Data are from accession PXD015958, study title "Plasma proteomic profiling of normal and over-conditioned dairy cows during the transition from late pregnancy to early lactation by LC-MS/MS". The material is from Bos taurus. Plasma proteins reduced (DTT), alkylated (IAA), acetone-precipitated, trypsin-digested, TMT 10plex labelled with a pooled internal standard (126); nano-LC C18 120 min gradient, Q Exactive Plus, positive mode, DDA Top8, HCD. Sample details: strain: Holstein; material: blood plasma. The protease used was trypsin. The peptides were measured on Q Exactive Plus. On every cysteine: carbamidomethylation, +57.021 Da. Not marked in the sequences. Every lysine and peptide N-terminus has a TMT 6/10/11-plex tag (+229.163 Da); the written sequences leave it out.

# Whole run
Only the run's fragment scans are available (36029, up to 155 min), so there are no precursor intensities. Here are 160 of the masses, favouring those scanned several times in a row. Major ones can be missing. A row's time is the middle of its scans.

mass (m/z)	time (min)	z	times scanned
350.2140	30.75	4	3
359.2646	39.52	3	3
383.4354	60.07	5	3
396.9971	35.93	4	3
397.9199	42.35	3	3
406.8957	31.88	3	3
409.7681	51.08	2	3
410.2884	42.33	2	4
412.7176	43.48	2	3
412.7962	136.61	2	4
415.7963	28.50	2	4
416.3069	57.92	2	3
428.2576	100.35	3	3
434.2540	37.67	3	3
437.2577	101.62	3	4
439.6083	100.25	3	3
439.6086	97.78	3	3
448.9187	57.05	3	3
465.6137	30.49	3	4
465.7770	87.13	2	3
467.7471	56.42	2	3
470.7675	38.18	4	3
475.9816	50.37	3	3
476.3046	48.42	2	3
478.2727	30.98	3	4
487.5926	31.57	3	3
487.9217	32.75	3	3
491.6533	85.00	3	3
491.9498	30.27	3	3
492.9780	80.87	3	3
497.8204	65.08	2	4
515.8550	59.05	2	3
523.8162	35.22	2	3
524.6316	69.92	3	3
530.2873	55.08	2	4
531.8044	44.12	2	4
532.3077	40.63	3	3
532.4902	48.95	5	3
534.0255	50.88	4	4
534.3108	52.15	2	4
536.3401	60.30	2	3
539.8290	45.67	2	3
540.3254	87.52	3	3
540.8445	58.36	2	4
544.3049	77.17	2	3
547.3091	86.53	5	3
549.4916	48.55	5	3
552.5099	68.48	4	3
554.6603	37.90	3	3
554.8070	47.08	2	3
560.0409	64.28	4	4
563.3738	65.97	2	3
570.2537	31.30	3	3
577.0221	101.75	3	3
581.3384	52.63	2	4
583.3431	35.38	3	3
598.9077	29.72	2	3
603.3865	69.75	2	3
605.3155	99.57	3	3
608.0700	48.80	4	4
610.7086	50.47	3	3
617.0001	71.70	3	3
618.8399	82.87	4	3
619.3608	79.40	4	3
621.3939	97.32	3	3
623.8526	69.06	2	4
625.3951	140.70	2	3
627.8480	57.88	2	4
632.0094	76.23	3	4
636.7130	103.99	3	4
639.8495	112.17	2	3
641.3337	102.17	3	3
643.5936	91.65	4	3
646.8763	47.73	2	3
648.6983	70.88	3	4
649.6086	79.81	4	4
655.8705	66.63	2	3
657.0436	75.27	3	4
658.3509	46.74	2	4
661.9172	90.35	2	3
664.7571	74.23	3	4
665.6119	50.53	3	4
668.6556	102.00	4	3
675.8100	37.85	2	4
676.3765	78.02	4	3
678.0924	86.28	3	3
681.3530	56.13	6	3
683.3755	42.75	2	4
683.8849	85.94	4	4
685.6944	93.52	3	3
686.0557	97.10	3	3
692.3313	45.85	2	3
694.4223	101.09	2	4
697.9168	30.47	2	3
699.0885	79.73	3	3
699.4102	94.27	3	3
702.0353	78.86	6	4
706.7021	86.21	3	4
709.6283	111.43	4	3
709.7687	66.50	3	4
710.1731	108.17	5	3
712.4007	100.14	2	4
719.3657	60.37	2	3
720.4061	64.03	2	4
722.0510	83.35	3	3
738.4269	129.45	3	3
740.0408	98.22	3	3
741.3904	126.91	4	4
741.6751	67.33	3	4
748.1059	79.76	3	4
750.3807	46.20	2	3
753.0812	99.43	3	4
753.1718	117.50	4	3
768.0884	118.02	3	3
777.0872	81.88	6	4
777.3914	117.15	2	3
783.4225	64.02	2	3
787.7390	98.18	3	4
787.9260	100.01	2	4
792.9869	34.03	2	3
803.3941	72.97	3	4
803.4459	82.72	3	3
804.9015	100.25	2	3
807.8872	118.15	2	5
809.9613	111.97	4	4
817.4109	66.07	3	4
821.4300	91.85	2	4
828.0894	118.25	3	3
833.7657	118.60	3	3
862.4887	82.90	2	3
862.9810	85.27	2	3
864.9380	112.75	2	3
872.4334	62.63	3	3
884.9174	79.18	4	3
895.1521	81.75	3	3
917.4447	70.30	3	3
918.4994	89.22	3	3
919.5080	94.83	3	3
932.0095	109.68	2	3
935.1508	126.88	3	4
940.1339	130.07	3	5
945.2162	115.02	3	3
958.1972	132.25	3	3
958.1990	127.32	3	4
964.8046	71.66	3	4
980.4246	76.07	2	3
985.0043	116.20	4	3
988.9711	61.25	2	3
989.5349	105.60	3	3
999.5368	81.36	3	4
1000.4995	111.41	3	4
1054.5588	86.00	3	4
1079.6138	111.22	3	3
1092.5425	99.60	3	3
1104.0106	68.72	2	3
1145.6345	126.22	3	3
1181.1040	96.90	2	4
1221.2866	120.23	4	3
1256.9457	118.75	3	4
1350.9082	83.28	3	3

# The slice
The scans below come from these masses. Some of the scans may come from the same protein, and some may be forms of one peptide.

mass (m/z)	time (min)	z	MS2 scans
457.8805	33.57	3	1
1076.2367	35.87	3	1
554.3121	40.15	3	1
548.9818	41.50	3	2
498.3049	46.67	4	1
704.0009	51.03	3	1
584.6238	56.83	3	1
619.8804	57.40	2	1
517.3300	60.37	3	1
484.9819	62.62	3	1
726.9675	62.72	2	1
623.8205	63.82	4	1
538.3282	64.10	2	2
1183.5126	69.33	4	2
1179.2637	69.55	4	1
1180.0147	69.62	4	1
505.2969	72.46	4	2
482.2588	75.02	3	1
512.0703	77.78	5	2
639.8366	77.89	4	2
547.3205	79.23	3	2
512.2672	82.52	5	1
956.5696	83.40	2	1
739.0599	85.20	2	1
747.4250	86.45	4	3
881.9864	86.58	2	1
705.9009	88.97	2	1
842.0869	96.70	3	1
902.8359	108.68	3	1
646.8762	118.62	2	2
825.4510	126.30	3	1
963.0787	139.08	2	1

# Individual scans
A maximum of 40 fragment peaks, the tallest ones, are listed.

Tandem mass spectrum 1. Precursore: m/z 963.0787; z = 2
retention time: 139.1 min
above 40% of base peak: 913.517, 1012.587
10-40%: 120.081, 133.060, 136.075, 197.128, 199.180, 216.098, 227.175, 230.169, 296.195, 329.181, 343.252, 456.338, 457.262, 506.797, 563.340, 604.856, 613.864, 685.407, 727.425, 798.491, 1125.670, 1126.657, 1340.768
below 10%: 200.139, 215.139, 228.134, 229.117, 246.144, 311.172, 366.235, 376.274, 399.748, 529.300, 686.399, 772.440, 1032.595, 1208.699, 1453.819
Peaks accounted for: y1 at 133.060 | y2 at 246.144 | b1 at 343.252 | b2 at 456.338 | b4 at 685.407 | b5 at 798.491 | b6 at 913.517 | b7 at 1012.587 | b8 at 1125.670 | b10 at 1340.768 | y2-H2O at 228.134 | y2-NH3 at 229.117 | b9-H2O at 1208.699 | LT-H2O internal at 197.128 | LI-CO internal at 199.180 | LT internal at 215.139 | TN internal at 216.098 | LI internal at 227.175 | LTN-H2O internal at 311.172 | LTN internal at 329.181 | whole tag at 230.169
Leading candidate: LLNDLDVLTNLILLN (almost certain)
Protein: Endopin 2C (Q32T06)

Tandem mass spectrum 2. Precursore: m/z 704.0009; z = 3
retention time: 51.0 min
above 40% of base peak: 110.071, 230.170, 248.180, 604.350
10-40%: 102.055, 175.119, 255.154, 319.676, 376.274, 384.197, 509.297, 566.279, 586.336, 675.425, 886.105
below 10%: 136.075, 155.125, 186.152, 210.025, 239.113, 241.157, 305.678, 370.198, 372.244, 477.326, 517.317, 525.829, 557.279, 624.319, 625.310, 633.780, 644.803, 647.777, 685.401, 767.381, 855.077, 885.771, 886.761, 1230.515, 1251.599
Peaks accounted for: y1 at 175.119 | y5 at 625.310 | y10 at 1230.515 | b2 at 372.244 | b3 at 509.297 | b3^2 at 255.154 | b4^2 at 319.676 | b5 at 767.381 | b5^2 at 384.197 | E immonium at 102.055 | H immonium at 110.071 | Y immonium at 136.075 | whole tag at 230.170
Leading candidate: AAHEEICTTNEGVMYR (highly likely)
Protein: Fibronectin (FN1, P07589)

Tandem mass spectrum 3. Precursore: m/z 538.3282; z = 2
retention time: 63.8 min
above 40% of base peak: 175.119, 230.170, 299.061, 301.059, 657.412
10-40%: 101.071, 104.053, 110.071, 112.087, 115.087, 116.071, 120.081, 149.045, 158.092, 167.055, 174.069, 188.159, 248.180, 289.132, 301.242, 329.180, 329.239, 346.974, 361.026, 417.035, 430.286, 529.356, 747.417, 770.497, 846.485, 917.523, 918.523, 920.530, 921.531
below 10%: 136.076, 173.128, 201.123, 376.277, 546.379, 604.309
Peaks accounted for: y1 at 175.119 | y6 at 747.417 | b1 at 329.239 | b2 at 430.286 | b3 at 529.356 | b4 at 657.412 | b5 at 770.497 | y1-NH3 at 158.092 | y2-NH3 at 289.132 | a1 at 301.242 | TVQ internal at 329.180 | Q immonium at 101.071 | M immonium at 104.053 | R-NH3 immonium at 112.087 | whole tag at 230.170
Leading candidate: VTVQLMR (highly likely)
Protein: Protein HP-20 homolog (Q2KIT0)

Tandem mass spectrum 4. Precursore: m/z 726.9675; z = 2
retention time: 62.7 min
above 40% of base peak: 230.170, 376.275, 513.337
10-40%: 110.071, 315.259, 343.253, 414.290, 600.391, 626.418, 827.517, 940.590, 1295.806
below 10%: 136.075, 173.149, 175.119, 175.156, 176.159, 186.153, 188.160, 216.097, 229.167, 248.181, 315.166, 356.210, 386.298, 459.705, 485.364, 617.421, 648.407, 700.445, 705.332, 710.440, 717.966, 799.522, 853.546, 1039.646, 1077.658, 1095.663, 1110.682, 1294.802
Peaks accounted for: y1 at 376.275 | y2 at 513.337 | y3 at 626.418 | y5 at 853.546 | y7 at 1039.646 | y8 at 1110.682 | b1 at 343.253 | b2 at 414.290 | b4 at 600.391 | b6 at 827.517 | b8 at 1077.658 | b5-H2O at 710.440 | a1 at 315.259 | a2 at 386.298 | a3 at 485.364 | a6 at 799.522 | precursor-H2O^2 at 717.966 | SQ internal at 216.097 | VSQ internal at 315.166 | H immonium at 110.071 | whole tag at 230.170
Leading candidate: LAVSQVIHK (almost certain)
Protein: Endopin 2C (Q32T06)

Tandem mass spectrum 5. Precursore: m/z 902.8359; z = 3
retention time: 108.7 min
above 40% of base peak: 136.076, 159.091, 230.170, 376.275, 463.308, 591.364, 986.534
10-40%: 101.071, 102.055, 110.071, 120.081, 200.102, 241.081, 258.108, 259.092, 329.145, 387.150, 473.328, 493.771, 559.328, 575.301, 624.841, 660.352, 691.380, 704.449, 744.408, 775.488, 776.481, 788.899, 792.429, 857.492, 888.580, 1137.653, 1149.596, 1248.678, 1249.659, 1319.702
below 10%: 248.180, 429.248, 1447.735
Peaks accounted for: y1 at 376.275 | y2 at 463.308 | y3 at 591.364 | y4 at 704.449 | y5 at 775.488 | b3 at 559.328 | b5 at 744.408 | b6 at 857.492 | b7 at 986.534 | b8 at 1149.596 | b10 at 1319.702 | AQ internal at 200.102 | EE-H2O internal at 241.081 | QE internal at 258.108 | EE internal at 259.092 | AQE internal at 329.145 | QEE internal at 387.150 | Q immonium at 101.071 | E immonium at 102.055 | Y immonium at 136.076 | whole tag at 230.170
Leading candidate: ITDQGLEYVAQEELLALQSK (almost certain)
Protein: Lipopolysaccharide-binding protein (LBP, Q2TBI0)

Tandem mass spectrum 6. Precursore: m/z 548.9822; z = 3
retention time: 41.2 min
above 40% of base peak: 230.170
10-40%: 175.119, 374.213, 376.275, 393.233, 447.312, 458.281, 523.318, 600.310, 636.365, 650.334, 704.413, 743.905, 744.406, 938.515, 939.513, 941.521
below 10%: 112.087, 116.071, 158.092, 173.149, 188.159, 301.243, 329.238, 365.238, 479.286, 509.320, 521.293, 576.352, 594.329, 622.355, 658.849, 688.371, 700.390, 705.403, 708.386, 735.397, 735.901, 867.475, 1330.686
Peaks accounted for: y1 at 175.119 | y3 at 374.213 | y5 at 600.310 | y6^2 at 479.286 | y8^2 at 594.329 | y9^2 at 658.849 | b1 at 329.238 | b2 at 458.281 | b4 at 688.371 | b5^2 at 523.318 | b7^2 at 636.365 | b8^2 at 700.390 | y1-NH3 at 158.092 | y9-NH3^2 at 650.334 | a1 at 301.243 | R-NH3 immonium at 112.087 | whole tag at 230.170
Leading candidate: VETEKPEQAR (almost certain)
Protein: Protein HP-20 homolog (Q2KIT0)

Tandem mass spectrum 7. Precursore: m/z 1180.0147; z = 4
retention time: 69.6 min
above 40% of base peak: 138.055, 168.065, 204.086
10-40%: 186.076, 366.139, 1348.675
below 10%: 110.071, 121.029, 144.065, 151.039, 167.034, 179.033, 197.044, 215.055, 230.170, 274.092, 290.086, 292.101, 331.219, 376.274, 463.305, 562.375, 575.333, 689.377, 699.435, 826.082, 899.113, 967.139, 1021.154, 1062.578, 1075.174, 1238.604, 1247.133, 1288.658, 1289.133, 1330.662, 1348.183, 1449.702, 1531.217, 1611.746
Peaks accounted for: y1 at 376.274 | y2 at 463.305 | y3 at 562.375 | y4 at 699.435 | y7 at 1062.578 | b1 at 331.219 | b3 at 575.333 | b4 at 689.377 | ox HexNAc fragment at 138.055 | ox HexNAc fragment at 144.065 | ox HexNAc-2H2O at 168.065 | ox HexNAc-H2O at 186.076 | ox HexNAc at 204.086 | ox HexHexNAc at 366.139 | Y1^3 at 899.113 | Y1^2 at 1348.183 | Y2^2 at 1449.702 | Y4^2 at 1611.746 | H immonium at 110.071 | whole tag at 230.170 | Y1^2 M+1 at 1348.675
Leading candidate: TPFNPNHTYESEFHVSK with an N-glycan of about 2223 Da, composition not settled, taking the precursor as the M+2 isotope peak (highly likely)
Protein: Endopin 2C (Q32T06)

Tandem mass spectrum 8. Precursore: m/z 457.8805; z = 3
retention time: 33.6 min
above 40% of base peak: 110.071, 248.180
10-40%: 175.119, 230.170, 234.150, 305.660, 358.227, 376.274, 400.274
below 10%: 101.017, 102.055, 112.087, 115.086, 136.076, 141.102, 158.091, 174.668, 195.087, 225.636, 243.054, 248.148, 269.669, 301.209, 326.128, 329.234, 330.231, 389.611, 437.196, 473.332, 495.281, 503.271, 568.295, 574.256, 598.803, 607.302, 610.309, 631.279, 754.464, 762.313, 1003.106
Peaks accounted for: y1 at 175.119 | y3 at 437.196 | y4 at 574.256 | y5 at 631.279 | y6 at 762.313 | b1 at 358.227 | b2 at 495.281 | b2^2 at 248.148 | b3 at 610.309 | b3^2 at 305.660 | y1-NH3 at 158.091 | a1 at 330.231 | GH internal at 195.087 | MGH internal at 326.128 | H immonium at 110.071 | R-NH3 immonium at 112.087 | whole tag at 230.170
Leading candidate: QHDMGHMMR (almost certain)
Protein: Fibronectin (FN1, P07589)

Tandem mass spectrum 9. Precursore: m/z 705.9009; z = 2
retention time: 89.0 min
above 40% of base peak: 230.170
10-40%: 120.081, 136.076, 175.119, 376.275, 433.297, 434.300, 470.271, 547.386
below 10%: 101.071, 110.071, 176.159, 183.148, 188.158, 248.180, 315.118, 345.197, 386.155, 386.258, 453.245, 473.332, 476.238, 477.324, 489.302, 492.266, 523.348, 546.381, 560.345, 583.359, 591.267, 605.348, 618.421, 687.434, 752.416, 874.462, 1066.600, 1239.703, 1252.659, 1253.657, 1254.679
Peaks accounted for: y1 at 175.119 | y9 at 1066.600 | b1 at 345.197 | b2 at 492.266 | b3 at 605.348 | b4 at 752.416 | F immonium at 120.081 | whole tag at 230.170
Leading candidate: DFLFLGTNVR (highly likely)
Protein: Lipopolysaccharide-binding protein (LBP, Q2TBI0)

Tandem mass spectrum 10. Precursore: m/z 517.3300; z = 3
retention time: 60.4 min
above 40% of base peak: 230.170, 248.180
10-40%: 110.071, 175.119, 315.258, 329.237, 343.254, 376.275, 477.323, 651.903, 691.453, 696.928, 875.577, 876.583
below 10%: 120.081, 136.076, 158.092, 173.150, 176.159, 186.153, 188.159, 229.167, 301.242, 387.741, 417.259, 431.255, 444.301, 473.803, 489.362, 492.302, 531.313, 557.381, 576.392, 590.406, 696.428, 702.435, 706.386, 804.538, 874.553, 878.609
Peaks accounted for: y1 at 376.275 | y2 at 489.362 | b1 at 329.237 | a1 at 301.242 | F immonium at 120.081 | whole tag at 230.170
Leading candidate: VFSQLGSLLK (more likely than not)
Protein: Protein arginine methyltransferase NDUFAF7, mitochondrial (NDUFAF7, Q2KHV5), if the peptide is right

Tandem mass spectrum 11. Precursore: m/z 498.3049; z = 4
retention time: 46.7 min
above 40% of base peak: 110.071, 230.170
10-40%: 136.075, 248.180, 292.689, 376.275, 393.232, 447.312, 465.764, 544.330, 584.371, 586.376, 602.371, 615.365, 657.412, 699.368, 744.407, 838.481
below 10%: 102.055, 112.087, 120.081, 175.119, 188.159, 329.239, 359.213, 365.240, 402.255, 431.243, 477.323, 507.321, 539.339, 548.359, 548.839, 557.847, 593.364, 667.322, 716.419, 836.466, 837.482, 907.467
Peaks accounted for: y1 at 376.275 | y2 at 477.323 | y3 at 548.359 | y11^3 at 544.330 | b1 at 359.213 | b3^2 at 402.255 | b5^2 at 507.321 | b6^2 at 557.847 | b7^2 at 593.364 | b6-H2O^2 at 548.839 | E immonium at 102.055 | whole tag at 230.170
Leading candidate: ESKPLTAQQATK with an M+1 precursor (almost certain)
Protein: Fibronectin (FN1, P07589)

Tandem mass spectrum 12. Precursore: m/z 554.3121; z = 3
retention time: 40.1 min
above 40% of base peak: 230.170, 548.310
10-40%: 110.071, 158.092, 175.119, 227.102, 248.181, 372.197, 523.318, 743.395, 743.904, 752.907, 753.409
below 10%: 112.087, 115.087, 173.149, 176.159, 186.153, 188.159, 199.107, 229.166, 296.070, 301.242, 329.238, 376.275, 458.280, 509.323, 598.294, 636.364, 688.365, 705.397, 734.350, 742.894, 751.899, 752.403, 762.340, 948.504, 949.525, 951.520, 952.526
Peaks accounted for: y1 at 175.119 | b1 at 329.238 | b2 at 458.280 | b4 at 688.365 | b5^2 at 523.318 | b9^2 at 743.904 | y1-NH3 at 158.092 | y5-H2O at 598.294 | a1 at 301.242 | precursor-H2O^3 at 548.310 | R-NH3 immonium at 112.087 | whole tag at 230.170
Leading candidate: VETEKP[+15.9949]EQAR (less likely)
Protein: Protein HP-20 homolog (Q2KIT0), if the peptide is right

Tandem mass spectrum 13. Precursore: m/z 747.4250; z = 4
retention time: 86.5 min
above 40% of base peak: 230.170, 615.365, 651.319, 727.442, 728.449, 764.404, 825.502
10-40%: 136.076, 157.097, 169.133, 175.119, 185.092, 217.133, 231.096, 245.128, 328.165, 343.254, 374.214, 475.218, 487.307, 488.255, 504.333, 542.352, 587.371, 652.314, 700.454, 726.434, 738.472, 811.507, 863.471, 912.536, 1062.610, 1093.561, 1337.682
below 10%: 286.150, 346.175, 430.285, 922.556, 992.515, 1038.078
Peaks accounted for: y1 at 175.119 | y3 at 374.214 | y4 at 488.255 | y5 at 651.319 | y6 at 764.404 | y7 at 863.471 | y8 at 992.515 | y9 at 1093.561 | y11 at 1337.682 | y16^2 at 1038.078 | b1 at 343.254 | b2 at 430.285 | b3 at 487.307 | b4 at 615.365 | b5 at 728.449 | b6 at 825.502 | b7 at 912.536 | b10^2 at 727.442 | b16^2 at 1062.610 | y2-NH3 at 286.150 | a4 at 587.371 | a5 at 700.454 | PS-CO internal at 157.097 | PS internal at 185.092 | PF-CO internal at 217.133 | TE internal at 231.096 | PF internal at 245.128 | PFT-H2O internal at 328.165 | PFT internal at 346.175 | PFTE internal at 475.218 | PSK internal at 542.352 | PSPSK internal at 726.434 | PSKPV internal at 738.472 | Y immonium at 136.076 | whole tag at 230.170
Leading candidate: LSGQLPSPSKPVPFTEVLYNAQR (almost certain)
Protein: Protein HP-20 homolog (Q2KIT0)

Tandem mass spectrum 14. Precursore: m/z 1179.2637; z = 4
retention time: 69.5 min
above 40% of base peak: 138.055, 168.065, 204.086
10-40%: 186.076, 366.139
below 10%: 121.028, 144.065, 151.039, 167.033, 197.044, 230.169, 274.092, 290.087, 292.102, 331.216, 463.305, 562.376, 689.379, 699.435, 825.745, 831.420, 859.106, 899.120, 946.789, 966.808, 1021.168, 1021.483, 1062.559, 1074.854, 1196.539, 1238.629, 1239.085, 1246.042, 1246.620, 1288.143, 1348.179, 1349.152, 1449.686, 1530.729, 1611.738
Peaks accounted for: y2 at 463.305 | y3 at 562.376 | y4 at 699.435 | y7 at 1062.559 | b1 at 331.216 | b4 at 689.379 | ox HexNAc fragment at 138.055 | ox HexNAc fragment at 144.065 | ox HexNAc-2H2O at 168.065 | ox HexNAc-H2O at 186.076 | ox HexNAc at 204.086 | ox NeuAc-H2O at 274.092 | ox NeuAc at 292.102 | ox HexHexNAc at 366.139 | Y0^3 at 831.420 | Y1^3 at 899.120 | Y2^3 at 966.808 | Y4^3 at 1074.854 | Y0^2 at 1246.620 | Y1^2 at 1348.179 | Y2^2 at 1449.686 | Y3^2 at 1530.729 | Y4^2 at 1611.738 | whole tag at 230.169
Leading candidate: TPFNPNHTYESEFHVSK with an N-glycan of about 2222 Da, composition not settled (highly likely)
Protein: Endopin 2C (Q32T06)

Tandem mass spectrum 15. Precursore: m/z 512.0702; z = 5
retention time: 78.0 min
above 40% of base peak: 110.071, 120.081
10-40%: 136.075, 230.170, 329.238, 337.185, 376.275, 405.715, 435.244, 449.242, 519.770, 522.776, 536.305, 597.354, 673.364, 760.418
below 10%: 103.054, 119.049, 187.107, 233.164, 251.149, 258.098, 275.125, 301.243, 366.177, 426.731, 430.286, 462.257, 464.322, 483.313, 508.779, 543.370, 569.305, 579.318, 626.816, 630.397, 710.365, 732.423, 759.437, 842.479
Peaks accounted for: y1 at 376.275 | y2 at 536.305 | y3 at 673.364 | y3^2 at 337.185 | y4^2 at 405.715 | y5^2 at 462.257 | y6^2 at 519.770 | y7^2 at 569.305 | y8^2 at 626.816 | b1 at 329.238 | b3 at 483.313 | b4 at 597.354 | b5 at 760.418 | b6^2 at 449.242 | b7^2 at 522.776 | b8^2 at 579.318 | b10^2 at 710.365 | a1 at 301.243 | a5 at 732.423 | LH internal at 251.149 | HH internal at 275.125 | DLH internal at 366.177 | H immonium at 110.071 | F immonium at 120.081 | Y immonium at 136.075 | whole tag at 230.170
Leading candidate: VPGNYHFLFDVDLHHCK (almost certain)
Protein: Protein HP-20 homolog (Q2KIT0)

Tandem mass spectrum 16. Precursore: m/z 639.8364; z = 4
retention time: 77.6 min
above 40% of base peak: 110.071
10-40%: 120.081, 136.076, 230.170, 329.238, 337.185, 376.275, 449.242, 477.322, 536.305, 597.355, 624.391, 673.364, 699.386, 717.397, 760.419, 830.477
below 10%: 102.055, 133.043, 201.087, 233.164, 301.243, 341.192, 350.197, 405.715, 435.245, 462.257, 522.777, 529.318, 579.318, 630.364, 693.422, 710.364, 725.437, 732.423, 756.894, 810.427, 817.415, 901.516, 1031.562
Same neutral mass as scan 15, at another charge and at about the same time. The peaks in common include that scan's b8^2, b10^2, y1, y2, y3, y3^2, y4^2 and y5^2.
Peaks accounted for: y1 at 376.275 | y2 at 536.305 | y3 at 673.364 | y3^2 at 337.185 | y4 at 810.427 | y4^2 at 405.715 | y5^2 at 462.257 | y10^2 at 756.894 | b1 at 329.238 | b4 at 597.355 | b5 at 760.419 | b6^2 at 449.242 | b7^2 at 522.777 | b8^2 at 579.318 | b10^2 at 710.364 | b12^2 at 817.415 | a1 at 301.243 | a5 at 732.423 | H immonium at 110.071 | F immonium at 120.081 | C(cam) immonium at 133.043 | Y immonium at 136.076 | whole tag at 230.170
Leading candidate: VPGNYHFLFDVDLHHCK (almost certain)
Protein: Protein HP-20 homolog (Q2KIT0)

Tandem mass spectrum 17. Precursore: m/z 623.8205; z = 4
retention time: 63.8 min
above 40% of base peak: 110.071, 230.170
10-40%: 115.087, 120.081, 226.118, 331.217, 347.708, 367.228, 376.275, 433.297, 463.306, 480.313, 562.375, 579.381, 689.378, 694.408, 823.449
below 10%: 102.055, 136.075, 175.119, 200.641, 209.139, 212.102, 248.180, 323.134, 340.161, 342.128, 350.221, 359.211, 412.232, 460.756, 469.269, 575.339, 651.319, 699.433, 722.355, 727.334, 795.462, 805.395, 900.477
Peaks accounted for: y1 at 376.275 | y2 at 463.306 | y3 at 562.375 | y4 at 699.433 | y4^2 at 350.221 | b1 at 331.217 | b3 at 575.339 | b4 at 689.378 | b6 at 900.477 | b9^2 at 651.319 | NP internal at 212.102 | E immonium at 102.055 | H immonium at 110.071 | F immonium at 120.081 | Y immonium at 136.075 | whole tag at 230.170
Leading candidate: TPFNPNHTYESEFHVSK (almost certain)
Protein: Endopin 2C (Q32T06)

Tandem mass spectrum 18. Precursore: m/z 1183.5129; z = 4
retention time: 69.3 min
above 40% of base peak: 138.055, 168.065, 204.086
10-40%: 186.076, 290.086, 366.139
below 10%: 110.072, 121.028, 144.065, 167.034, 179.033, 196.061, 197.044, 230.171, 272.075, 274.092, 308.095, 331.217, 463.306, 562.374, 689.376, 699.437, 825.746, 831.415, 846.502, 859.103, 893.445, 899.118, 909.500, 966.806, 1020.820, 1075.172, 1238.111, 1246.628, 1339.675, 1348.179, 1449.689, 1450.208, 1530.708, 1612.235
Peaks accounted for: y2 at 463.306 | y3 at 562.374 | y4 at 699.437 | y5 at 846.502 | b1 at 331.217 | b4 at 689.376 | y13-H2O^2 at 893.445 | ox HexNAc fragment at 138.055 | ox HexNAc fragment at 144.065 | ox HexNAc-2H2O at 168.065 | ox HexNAc-H2O at 186.076 | ox HexNAc at 204.086 | ox HexHexNAc at 366.139 | Y0^3 at 831.415 | Y1^3 at 899.118 | Y2^3 at 966.806 | Y3^3 at 1020.820 | Y0^2 at 1246.628 | Y1^2 at 1348.179 | H immonium at 110.072 | whole tag at 230.171
Leading candidate: TPFNPNHTYESEFHVSK with an N-glycan of about 2239 Da, composition not settled (highly likely)
Protein: Endopin 2C (Q32T06)

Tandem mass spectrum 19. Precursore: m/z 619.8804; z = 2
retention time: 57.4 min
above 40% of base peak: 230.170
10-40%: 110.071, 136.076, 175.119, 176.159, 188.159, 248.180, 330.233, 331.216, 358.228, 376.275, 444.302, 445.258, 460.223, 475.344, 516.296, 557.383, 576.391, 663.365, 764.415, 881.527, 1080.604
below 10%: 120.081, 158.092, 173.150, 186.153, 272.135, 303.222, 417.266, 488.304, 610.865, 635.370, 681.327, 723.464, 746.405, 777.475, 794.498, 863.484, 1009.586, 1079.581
Peaks accounted for: y1 at 376.275 | y2 at 475.344 | y3 at 576.391 | y4 at 723.464 | y5 at 794.498 | y6 at 881.527 | b1 at 358.228 | b2 at 445.258 | b3 at 516.296 | b4 at 663.365 | b5 at 764.415 | b6 at 863.484 | y5-NH3 at 777.475 | b5-H2O at 746.405 | a1 at 330.233 | a2 at 417.266 | a3 at 488.304 | a4 at 635.370 | precursor-H2O^2 at 610.865 | F immonium at 120.081 | whole tag at 230.170
Leading candidate: QSAFTVK (almost certain)
Protein: Protein HP-20 homolog (Q2KIT0)

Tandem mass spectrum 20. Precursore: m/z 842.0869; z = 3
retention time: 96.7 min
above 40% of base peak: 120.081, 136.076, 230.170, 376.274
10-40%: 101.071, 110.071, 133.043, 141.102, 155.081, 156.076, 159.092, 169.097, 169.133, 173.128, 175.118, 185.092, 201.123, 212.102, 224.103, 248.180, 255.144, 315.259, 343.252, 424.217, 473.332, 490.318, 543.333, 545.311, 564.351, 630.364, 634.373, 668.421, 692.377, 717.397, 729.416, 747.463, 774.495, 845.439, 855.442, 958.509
Peaks accounted for: y1 at 156.076 | y2 at 255.144 | b4 at 630.364 | b5 at 717.397 | b8 at 958.509 | H immonium at 110.071 | F immonium at 120.081 | whole tag at 230.170
Leading candidate: TALDSPSGIDFSDITANSFTVH (about even)
Protein: Fibronectin (FN1, P07589), if the peptide is right

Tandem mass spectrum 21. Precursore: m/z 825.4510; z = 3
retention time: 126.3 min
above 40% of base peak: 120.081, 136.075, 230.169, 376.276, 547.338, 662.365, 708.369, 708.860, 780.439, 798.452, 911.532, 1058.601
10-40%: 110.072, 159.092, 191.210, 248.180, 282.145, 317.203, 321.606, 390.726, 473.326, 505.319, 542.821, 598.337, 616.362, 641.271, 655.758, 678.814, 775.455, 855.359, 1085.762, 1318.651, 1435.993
Peaks accounted for: none made
Leading candidate: none found

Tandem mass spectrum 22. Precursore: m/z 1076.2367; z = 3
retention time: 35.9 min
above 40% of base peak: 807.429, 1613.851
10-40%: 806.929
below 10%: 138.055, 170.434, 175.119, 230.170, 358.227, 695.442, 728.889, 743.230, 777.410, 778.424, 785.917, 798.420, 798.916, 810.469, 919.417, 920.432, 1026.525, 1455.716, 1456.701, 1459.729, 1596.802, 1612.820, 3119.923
Peaks accounted for: y1 at 175.119 | y15 at 1612.820 | b1 at 358.227 | b9 at 1613.851 | b9^2 at 807.429 | y7-H2O at 778.424 | b9-H2O^2 at 798.420 | b9-NH3^2 at 798.916 | whole tag at 230.170
Leading candidate: QICM[+15.9949]KFYAPVCRSGSGLVGHQVTR with an M+1 precursor (about even) / QICMKFYAP[+15.9949]VCRSGSGLVGHQVTR with an M+1 precursor (less likely)
The site of the modification is ambiguous.
Protein: Clusterin (F1MWI1), if the peptide is right

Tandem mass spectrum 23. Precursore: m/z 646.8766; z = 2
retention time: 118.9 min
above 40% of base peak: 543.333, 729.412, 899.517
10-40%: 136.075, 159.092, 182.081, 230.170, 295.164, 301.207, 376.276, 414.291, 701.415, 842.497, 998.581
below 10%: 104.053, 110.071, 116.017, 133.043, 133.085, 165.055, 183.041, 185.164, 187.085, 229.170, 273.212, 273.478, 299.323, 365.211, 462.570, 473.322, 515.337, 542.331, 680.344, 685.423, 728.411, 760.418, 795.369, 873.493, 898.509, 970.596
Peaks accounted for: y1 at 182.081 | y2 at 295.164 | b1 at 301.207 | b2 at 414.291 | b3 at 543.333 | b4 at 729.412 | b5 at 842.497 | b6 at 899.517 | b7 at 998.581 | a1 at 273.212 | a3 at 515.337 | a4 at 701.415 | a7 at 970.596 | Y immonium at 136.075 | W immonium at 159.092 | whole tag at 230.170
Leading candidate: ALEWLGVIY (almost certain)
Protein: Ig-like domain-containing protein (A0AAA9SHI3)

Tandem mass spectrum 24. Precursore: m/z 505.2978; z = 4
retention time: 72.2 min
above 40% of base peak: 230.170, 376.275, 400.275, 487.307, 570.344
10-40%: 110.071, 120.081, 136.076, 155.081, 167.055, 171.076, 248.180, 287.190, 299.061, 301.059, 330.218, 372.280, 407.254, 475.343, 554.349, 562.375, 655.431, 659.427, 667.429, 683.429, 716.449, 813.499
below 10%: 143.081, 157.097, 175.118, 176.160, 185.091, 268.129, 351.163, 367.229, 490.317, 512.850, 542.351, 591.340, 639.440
Peaks accounted for: y1 at 376.275 | y2 at 475.343 | y3 at 562.375 | y4 at 659.427 | y4^2 at 330.218 | y5 at 716.449 | y6 at 813.499 | y6^2 at 407.254 | y10^2 at 591.340 | b1 at 287.190 | b2 at 400.275 | b4 at 570.344 | b5 at 683.429 | a2 at 372.280 | a4 at 542.351 | a5 at 655.431 | P[+15.9949]G-CO internal at 143.081 | PG internal at 155.081 | PS-CO internal at 157.097 | P[+15.9949]G internal at 171.076 | PS internal at 185.091 | GPP[+15.9949] internal at 268.129 | whole tag at 230.170
Leading candidate: GIP[+15.9949]GLPGPP[+15.9949]GTPGPSVK (about even) / GIP[+15.9949]GLP[+15.9949]GPPGTPGPSVK (less likely) / GIPGLP[+15.9949]GPP[+15.9949]GTPGPSVK (less likely)
The site of the modification is ambiguous.
Protein: Protein HP-20 homolog (Q2KIT0), if the peptide is right

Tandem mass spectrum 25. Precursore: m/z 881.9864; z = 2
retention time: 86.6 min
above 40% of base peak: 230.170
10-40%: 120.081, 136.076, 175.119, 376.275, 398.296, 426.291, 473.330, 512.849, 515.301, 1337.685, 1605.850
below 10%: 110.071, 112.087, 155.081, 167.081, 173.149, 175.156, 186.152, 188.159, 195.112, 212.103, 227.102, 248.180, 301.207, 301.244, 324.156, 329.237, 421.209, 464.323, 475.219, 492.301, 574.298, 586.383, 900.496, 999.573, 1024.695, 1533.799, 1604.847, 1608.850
Peaks accounted for: y1 at 175.119 | y11 at 1337.685 | b2 at 426.291 | b6 at 900.496 | b7 at 999.573 | a2 at 398.296 | PFTE internal at 475.219 | R-NH3 immonium at 112.087 | F immonium at 120.081 | Y immonium at 136.076 | whole tag at 230.170
Leading candidate: PVPFTEVLYNAQR (more likely than not)
Protein: Protein HP-20 homolog (Q2KIT0), if the peptide is right

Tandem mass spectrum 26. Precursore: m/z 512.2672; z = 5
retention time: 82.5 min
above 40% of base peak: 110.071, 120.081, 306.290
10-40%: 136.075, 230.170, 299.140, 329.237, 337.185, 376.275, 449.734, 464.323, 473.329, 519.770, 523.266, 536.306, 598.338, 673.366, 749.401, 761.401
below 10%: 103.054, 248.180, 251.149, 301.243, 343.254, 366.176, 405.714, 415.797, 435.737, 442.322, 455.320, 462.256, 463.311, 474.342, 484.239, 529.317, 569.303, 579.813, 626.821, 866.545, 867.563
Compared with scan 16, the neutral mass is about 0.98 Da heavier. Shared peaks include scan 16's b1, y1, y2, y3, y3^2, y4^2 and y5^2. Moved by the same mass, divided by the ion's charge: scan 16's b4 to 598.338, b5 to 761.401, b6^2 to 449.734, b7^2 to 523.266, b8^2 to 579.813.
Peaks accounted for: y1 at 376.275 | y2 at 536.306 | y3 at 673.366 | y3^2 at 337.185 | y4^2 at 405.714 | y5^2 at 462.256 | y6^2 at 519.770 | y7^2 at 569.303 | y8^2 at 626.821 | b1 at 329.237 | b4 at 598.338 | b5 at 761.401 | b6^2 at 449.734 | b7^2 at 523.266 | b8^2 at 579.813 | a1 at 301.243 | a3 at 455.320 | LH internal at 251.149 | DLH internal at 366.176 | H immonium at 110.071 | F immonium at 120.081 | Y immonium at 136.075 | whole tag at 230.170
Leading candidate: VPGN[+0.9840]YHFLFDVDLHHCK (highly likely)
Protein: Protein HP-20 homolog (Q2KIT0)

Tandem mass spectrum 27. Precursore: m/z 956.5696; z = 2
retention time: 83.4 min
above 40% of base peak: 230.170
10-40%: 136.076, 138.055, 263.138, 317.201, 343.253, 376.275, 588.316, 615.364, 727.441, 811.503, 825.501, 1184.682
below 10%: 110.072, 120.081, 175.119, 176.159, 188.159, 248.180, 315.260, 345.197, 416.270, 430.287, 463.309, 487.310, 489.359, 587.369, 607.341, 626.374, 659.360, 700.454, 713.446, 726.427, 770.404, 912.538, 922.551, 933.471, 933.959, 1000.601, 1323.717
Compared with scan 13, the neutral mass is about 1074.55 Da lighter. The peaks in common include scan 13's b1, b2, b3, b4, b6, b7 and b10^2. Moved by the same mass: scan 13's y11 to 263.138 (y2 here).
Peaks accounted for: y2 at 263.138 | y7 at 1000.601 | y9 at 1184.682 | b1 at 343.253 | b2 at 430.287 | b3 at 487.310 | b4 at 615.364 | b6 at 825.501 | b7 at 912.538 | b10^2 at 727.441 | a1 at 315.260 | a4 at 587.369 | F immonium at 120.081 | whole tag at 230.170
Leading candidate: LSGQLPSPSKPVPF (almost certain)
Protein: Protein HP-20 homolog (Q2KIT0)

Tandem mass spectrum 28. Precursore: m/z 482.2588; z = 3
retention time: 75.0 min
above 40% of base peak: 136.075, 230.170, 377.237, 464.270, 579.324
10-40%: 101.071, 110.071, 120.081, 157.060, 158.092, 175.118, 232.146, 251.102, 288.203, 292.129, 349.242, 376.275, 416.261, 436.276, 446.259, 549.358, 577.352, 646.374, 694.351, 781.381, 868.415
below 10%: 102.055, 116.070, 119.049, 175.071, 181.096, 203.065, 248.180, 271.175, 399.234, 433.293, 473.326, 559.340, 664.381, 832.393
Peaks accounted for: y1 at 175.118 | y2 at 288.203 | y3 at 416.261 | y4 at 579.324 | y5 at 694.351 | y6 at 781.381 | y7 at 868.415 | b1 at 377.237 | b2 at 464.270 | b3 at 577.352 | b4 at 664.381 | y1-NH3 at 158.092 | y2-NH3 at 271.175 | y3-NH3 at 399.234 | b2-H2O at 446.259 | b3-H2O at 559.340 | b4-H2O at 646.374 | a1 at 349.242 | a2 at 436.276 | a3 at 549.358 | SS-H2O internal at 157.060 | SS internal at 175.071 | SD internal at 203.065 | YQ internal at 292.129 | Q immonium at 101.071 | F immonium at 120.081 | Y immonium at 136.075 | whole tag at 230.170
Leading candidate: FSISSDYQLR (almost certain)
Protein: Endopin 2C (Q32T06)

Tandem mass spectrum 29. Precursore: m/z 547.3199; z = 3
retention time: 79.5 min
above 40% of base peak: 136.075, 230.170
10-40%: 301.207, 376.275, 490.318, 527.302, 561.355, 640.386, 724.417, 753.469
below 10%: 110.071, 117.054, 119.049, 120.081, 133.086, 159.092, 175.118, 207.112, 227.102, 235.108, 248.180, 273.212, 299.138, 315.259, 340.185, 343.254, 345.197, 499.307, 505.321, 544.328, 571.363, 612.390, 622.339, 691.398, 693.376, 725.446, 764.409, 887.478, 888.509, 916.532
Peaks accounted for: none made
Leading candidate: unassigned

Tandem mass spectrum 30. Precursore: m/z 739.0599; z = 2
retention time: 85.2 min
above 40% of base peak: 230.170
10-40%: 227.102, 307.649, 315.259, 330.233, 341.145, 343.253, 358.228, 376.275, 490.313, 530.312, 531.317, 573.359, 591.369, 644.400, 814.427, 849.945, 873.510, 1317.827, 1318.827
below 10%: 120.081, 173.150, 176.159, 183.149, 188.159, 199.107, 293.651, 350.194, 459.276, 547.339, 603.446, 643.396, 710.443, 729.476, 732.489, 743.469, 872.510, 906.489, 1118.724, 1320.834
Peaks accounted for: none made
Leading candidate: none found

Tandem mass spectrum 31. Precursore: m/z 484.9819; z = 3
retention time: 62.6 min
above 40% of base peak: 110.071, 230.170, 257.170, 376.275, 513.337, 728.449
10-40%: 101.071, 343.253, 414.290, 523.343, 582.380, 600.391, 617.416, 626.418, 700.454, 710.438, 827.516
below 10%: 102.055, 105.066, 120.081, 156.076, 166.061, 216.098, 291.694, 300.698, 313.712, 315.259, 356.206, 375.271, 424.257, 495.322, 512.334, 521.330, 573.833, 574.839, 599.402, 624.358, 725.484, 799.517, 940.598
The same neutral mass as scan 4, at another charge and at about the same time. Shared peaks include scan 4's b1, b2, b4, b6, y1, y2 and y3.
Peaks accounted for: y1 at 376.275 | y2 at 513.337 | y2^2 at 257.170 | y3 at 626.418 | y3^2 at 313.712 | y4 at 725.484 | b1 at 343.253 | b2 at 414.290 | b4 at 600.391 | b5 at 728.449 | b6 at 827.516 | b7 at 940.598 | y2-H2O at 495.322 | b4-H2O at 582.380 | b5-H2O at 710.438 | a1 at 315.259 | a5 at 700.454 | a6 at 799.517 | SQ internal at 216.098 | Q immonium at 101.071 | H immonium at 110.071 | whole tag at 230.170
Leading candidate: LAVSQVIHK (almost certain)
Protein: Endopin 2C (Q32T06)

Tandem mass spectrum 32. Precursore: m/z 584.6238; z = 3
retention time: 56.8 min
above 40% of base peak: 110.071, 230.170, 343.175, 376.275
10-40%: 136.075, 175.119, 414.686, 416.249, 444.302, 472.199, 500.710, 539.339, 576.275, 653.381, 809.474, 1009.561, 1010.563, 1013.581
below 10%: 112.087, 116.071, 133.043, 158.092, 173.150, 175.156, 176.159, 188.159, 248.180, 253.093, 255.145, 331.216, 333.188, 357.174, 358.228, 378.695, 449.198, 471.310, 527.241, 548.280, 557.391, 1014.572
Peaks accounted for: y1 at 376.275 | y2 at 539.339 | y3 at 653.381 | y5 at 809.474 | b1 at 416.249 | b2 at 576.275 | b3^2 at 357.174 | b4^2 at 414.686 | b5^2 at 472.199 | b6^2 at 500.710 | a2 at 548.280 | HD internal at 253.093 | H immonium at 110.071 | C(cam) immonium at 133.043 | Y immonium at 136.075 | whole tag at 230.170
Leading candidate: WCHDN[+0.9840]GVNYK (almost certain)
Protein: Fibronectin (FN1, P07589)

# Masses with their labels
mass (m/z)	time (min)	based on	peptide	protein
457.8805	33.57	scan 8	QHDMGHMMR	FN1
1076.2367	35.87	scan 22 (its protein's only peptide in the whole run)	QICM[+15.9949]KFYAPVCRSGSGLVGHQVTR with an M+1 precursor (only a guess)	Clusterin (F1MWI1), if the peptide is right (rests on one peptide)
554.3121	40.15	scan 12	VETEKP[+15.9949]EQAR (only a guess)	Protein HP-20 homolog (Q2KIT0), if the peptide is right
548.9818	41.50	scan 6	VETEKPEQAR	Protein HP-20 homolog (Q2KIT0)
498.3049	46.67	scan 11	ESKPLTAQQATK with an M+1 precursor	FN1
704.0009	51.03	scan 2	AAHEEICTTNEGVMYR	FN1
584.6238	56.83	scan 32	WCHDN[+0.9840]GVNYK	FN1
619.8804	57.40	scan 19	QSAFTVK	Protein HP-20 homolog (Q2KIT0)
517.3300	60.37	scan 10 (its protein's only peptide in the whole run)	VFSQLGSLLK (uncertain)	NDUFAF7, if the peptide is right (rests on one peptide)
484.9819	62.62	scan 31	LAVSQVIHK	Endopin 2C (Q32T06)
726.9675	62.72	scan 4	LAVSQVIHK	Endopin 2C (Q32T06)
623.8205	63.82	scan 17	TPFNPNHTYESEFHVSK	Endopin 2C (Q32T06)
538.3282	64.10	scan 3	VTVQLMR	Protein HP-20 homolog (Q2KIT0)
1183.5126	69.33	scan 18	TPFNPNHTYESEFHVSK carrying about 2239 Da of N-glycan of unsettled composition	Endopin 2C (Q32T06)
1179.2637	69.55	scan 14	TPFNPNHTYESEFHVSK, glycosylated (about 2222 Da of glycan, composition uncertain)	Endopin 2C (Q32T06)
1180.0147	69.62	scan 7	TPFNPNHTYESEFHVSK, glycosylated (about 2223 Da of glycan, composition uncertain), taking the precursor as the M+2 isotope peak	Endopin 2C (Q32T06)
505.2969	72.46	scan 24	GIP[+15.9949]GLPGPP[+15.9949]GTPGPSVK (only a guess)	Protein HP-20 homolog (Q2KIT0), if the peptide is right
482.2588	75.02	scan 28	FSISSDYQLR	Endopin 2C (Q32T06)
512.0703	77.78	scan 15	VPGNYHFLFDVDLHHCK	Protein HP-20 homolog (Q2KIT0)
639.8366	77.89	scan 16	VPGNYHFLFDVDLHHCK	Protein HP-20 homolog (Q2KIT0)
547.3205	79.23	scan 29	no label	-
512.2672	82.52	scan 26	VPGN[+0.9840]YHFLFDVDLHHCK	Protein HP-20 homolog (Q2KIT0)
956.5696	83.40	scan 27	LSGQLPSPSKPVPF	Protein HP-20 homolog (Q2KIT0)
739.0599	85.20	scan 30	no label	-
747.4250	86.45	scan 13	LSGQLPSPSKPVPFTEVLYNAQR	Protein HP-20 homolog (Q2KIT0)
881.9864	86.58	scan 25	PVPFTEVLYNAQR (uncertain)	Protein HP-20 homolog (Q2KIT0), if the peptide is right
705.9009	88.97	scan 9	DFLFLGTNVR	LBP
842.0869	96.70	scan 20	TALDSPSGIDFSDITANSFTVH (uncertain)	FN1, if the peptide is right
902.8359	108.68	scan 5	ITDQGLEYVAQEELLALQSK	LBP
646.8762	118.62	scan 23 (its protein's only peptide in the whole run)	ALEWLGVIY	Ig-like domain-containing protein (A0AAA9SHI3) (rests on one peptide)
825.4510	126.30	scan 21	no label	-
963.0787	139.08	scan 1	LLNDLDVLTNLILLN	Endopin 2C (Q32T06)

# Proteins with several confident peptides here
- Scans 1, 4, 7, 14, 17, 18, 28 and 31: 4 peptides of Endopin 2C (Q32T06). These scans cover residues 189-203, 213-229, 309-318 and 345-353 of its 414 residues.
- Scans 2, 8, 11 and 32: 4 peptides of Fibronectin (FN1, P07589). These scans cover residues 465-480, 488-496, 986-997 and 2342-2351 of its 2478 residues. Scan 20 may belong here too.
- Scans 3, 6, 13, 15, 16, 19, 26 and 27: 6 peptides of Protein HP-20 homolog (Q2KIT0). These scans cover residues 68-97, 110-133 and 172-181 of its 191 residues. Scans 12, 24 and 25 may belong here too.
- Scans 5 and 9: 2 peptides of Lipopolysaccharide-binding protein (LBP, Q2TBI0). These scans cover residues 34-53 and 468-477 of its 481 residues.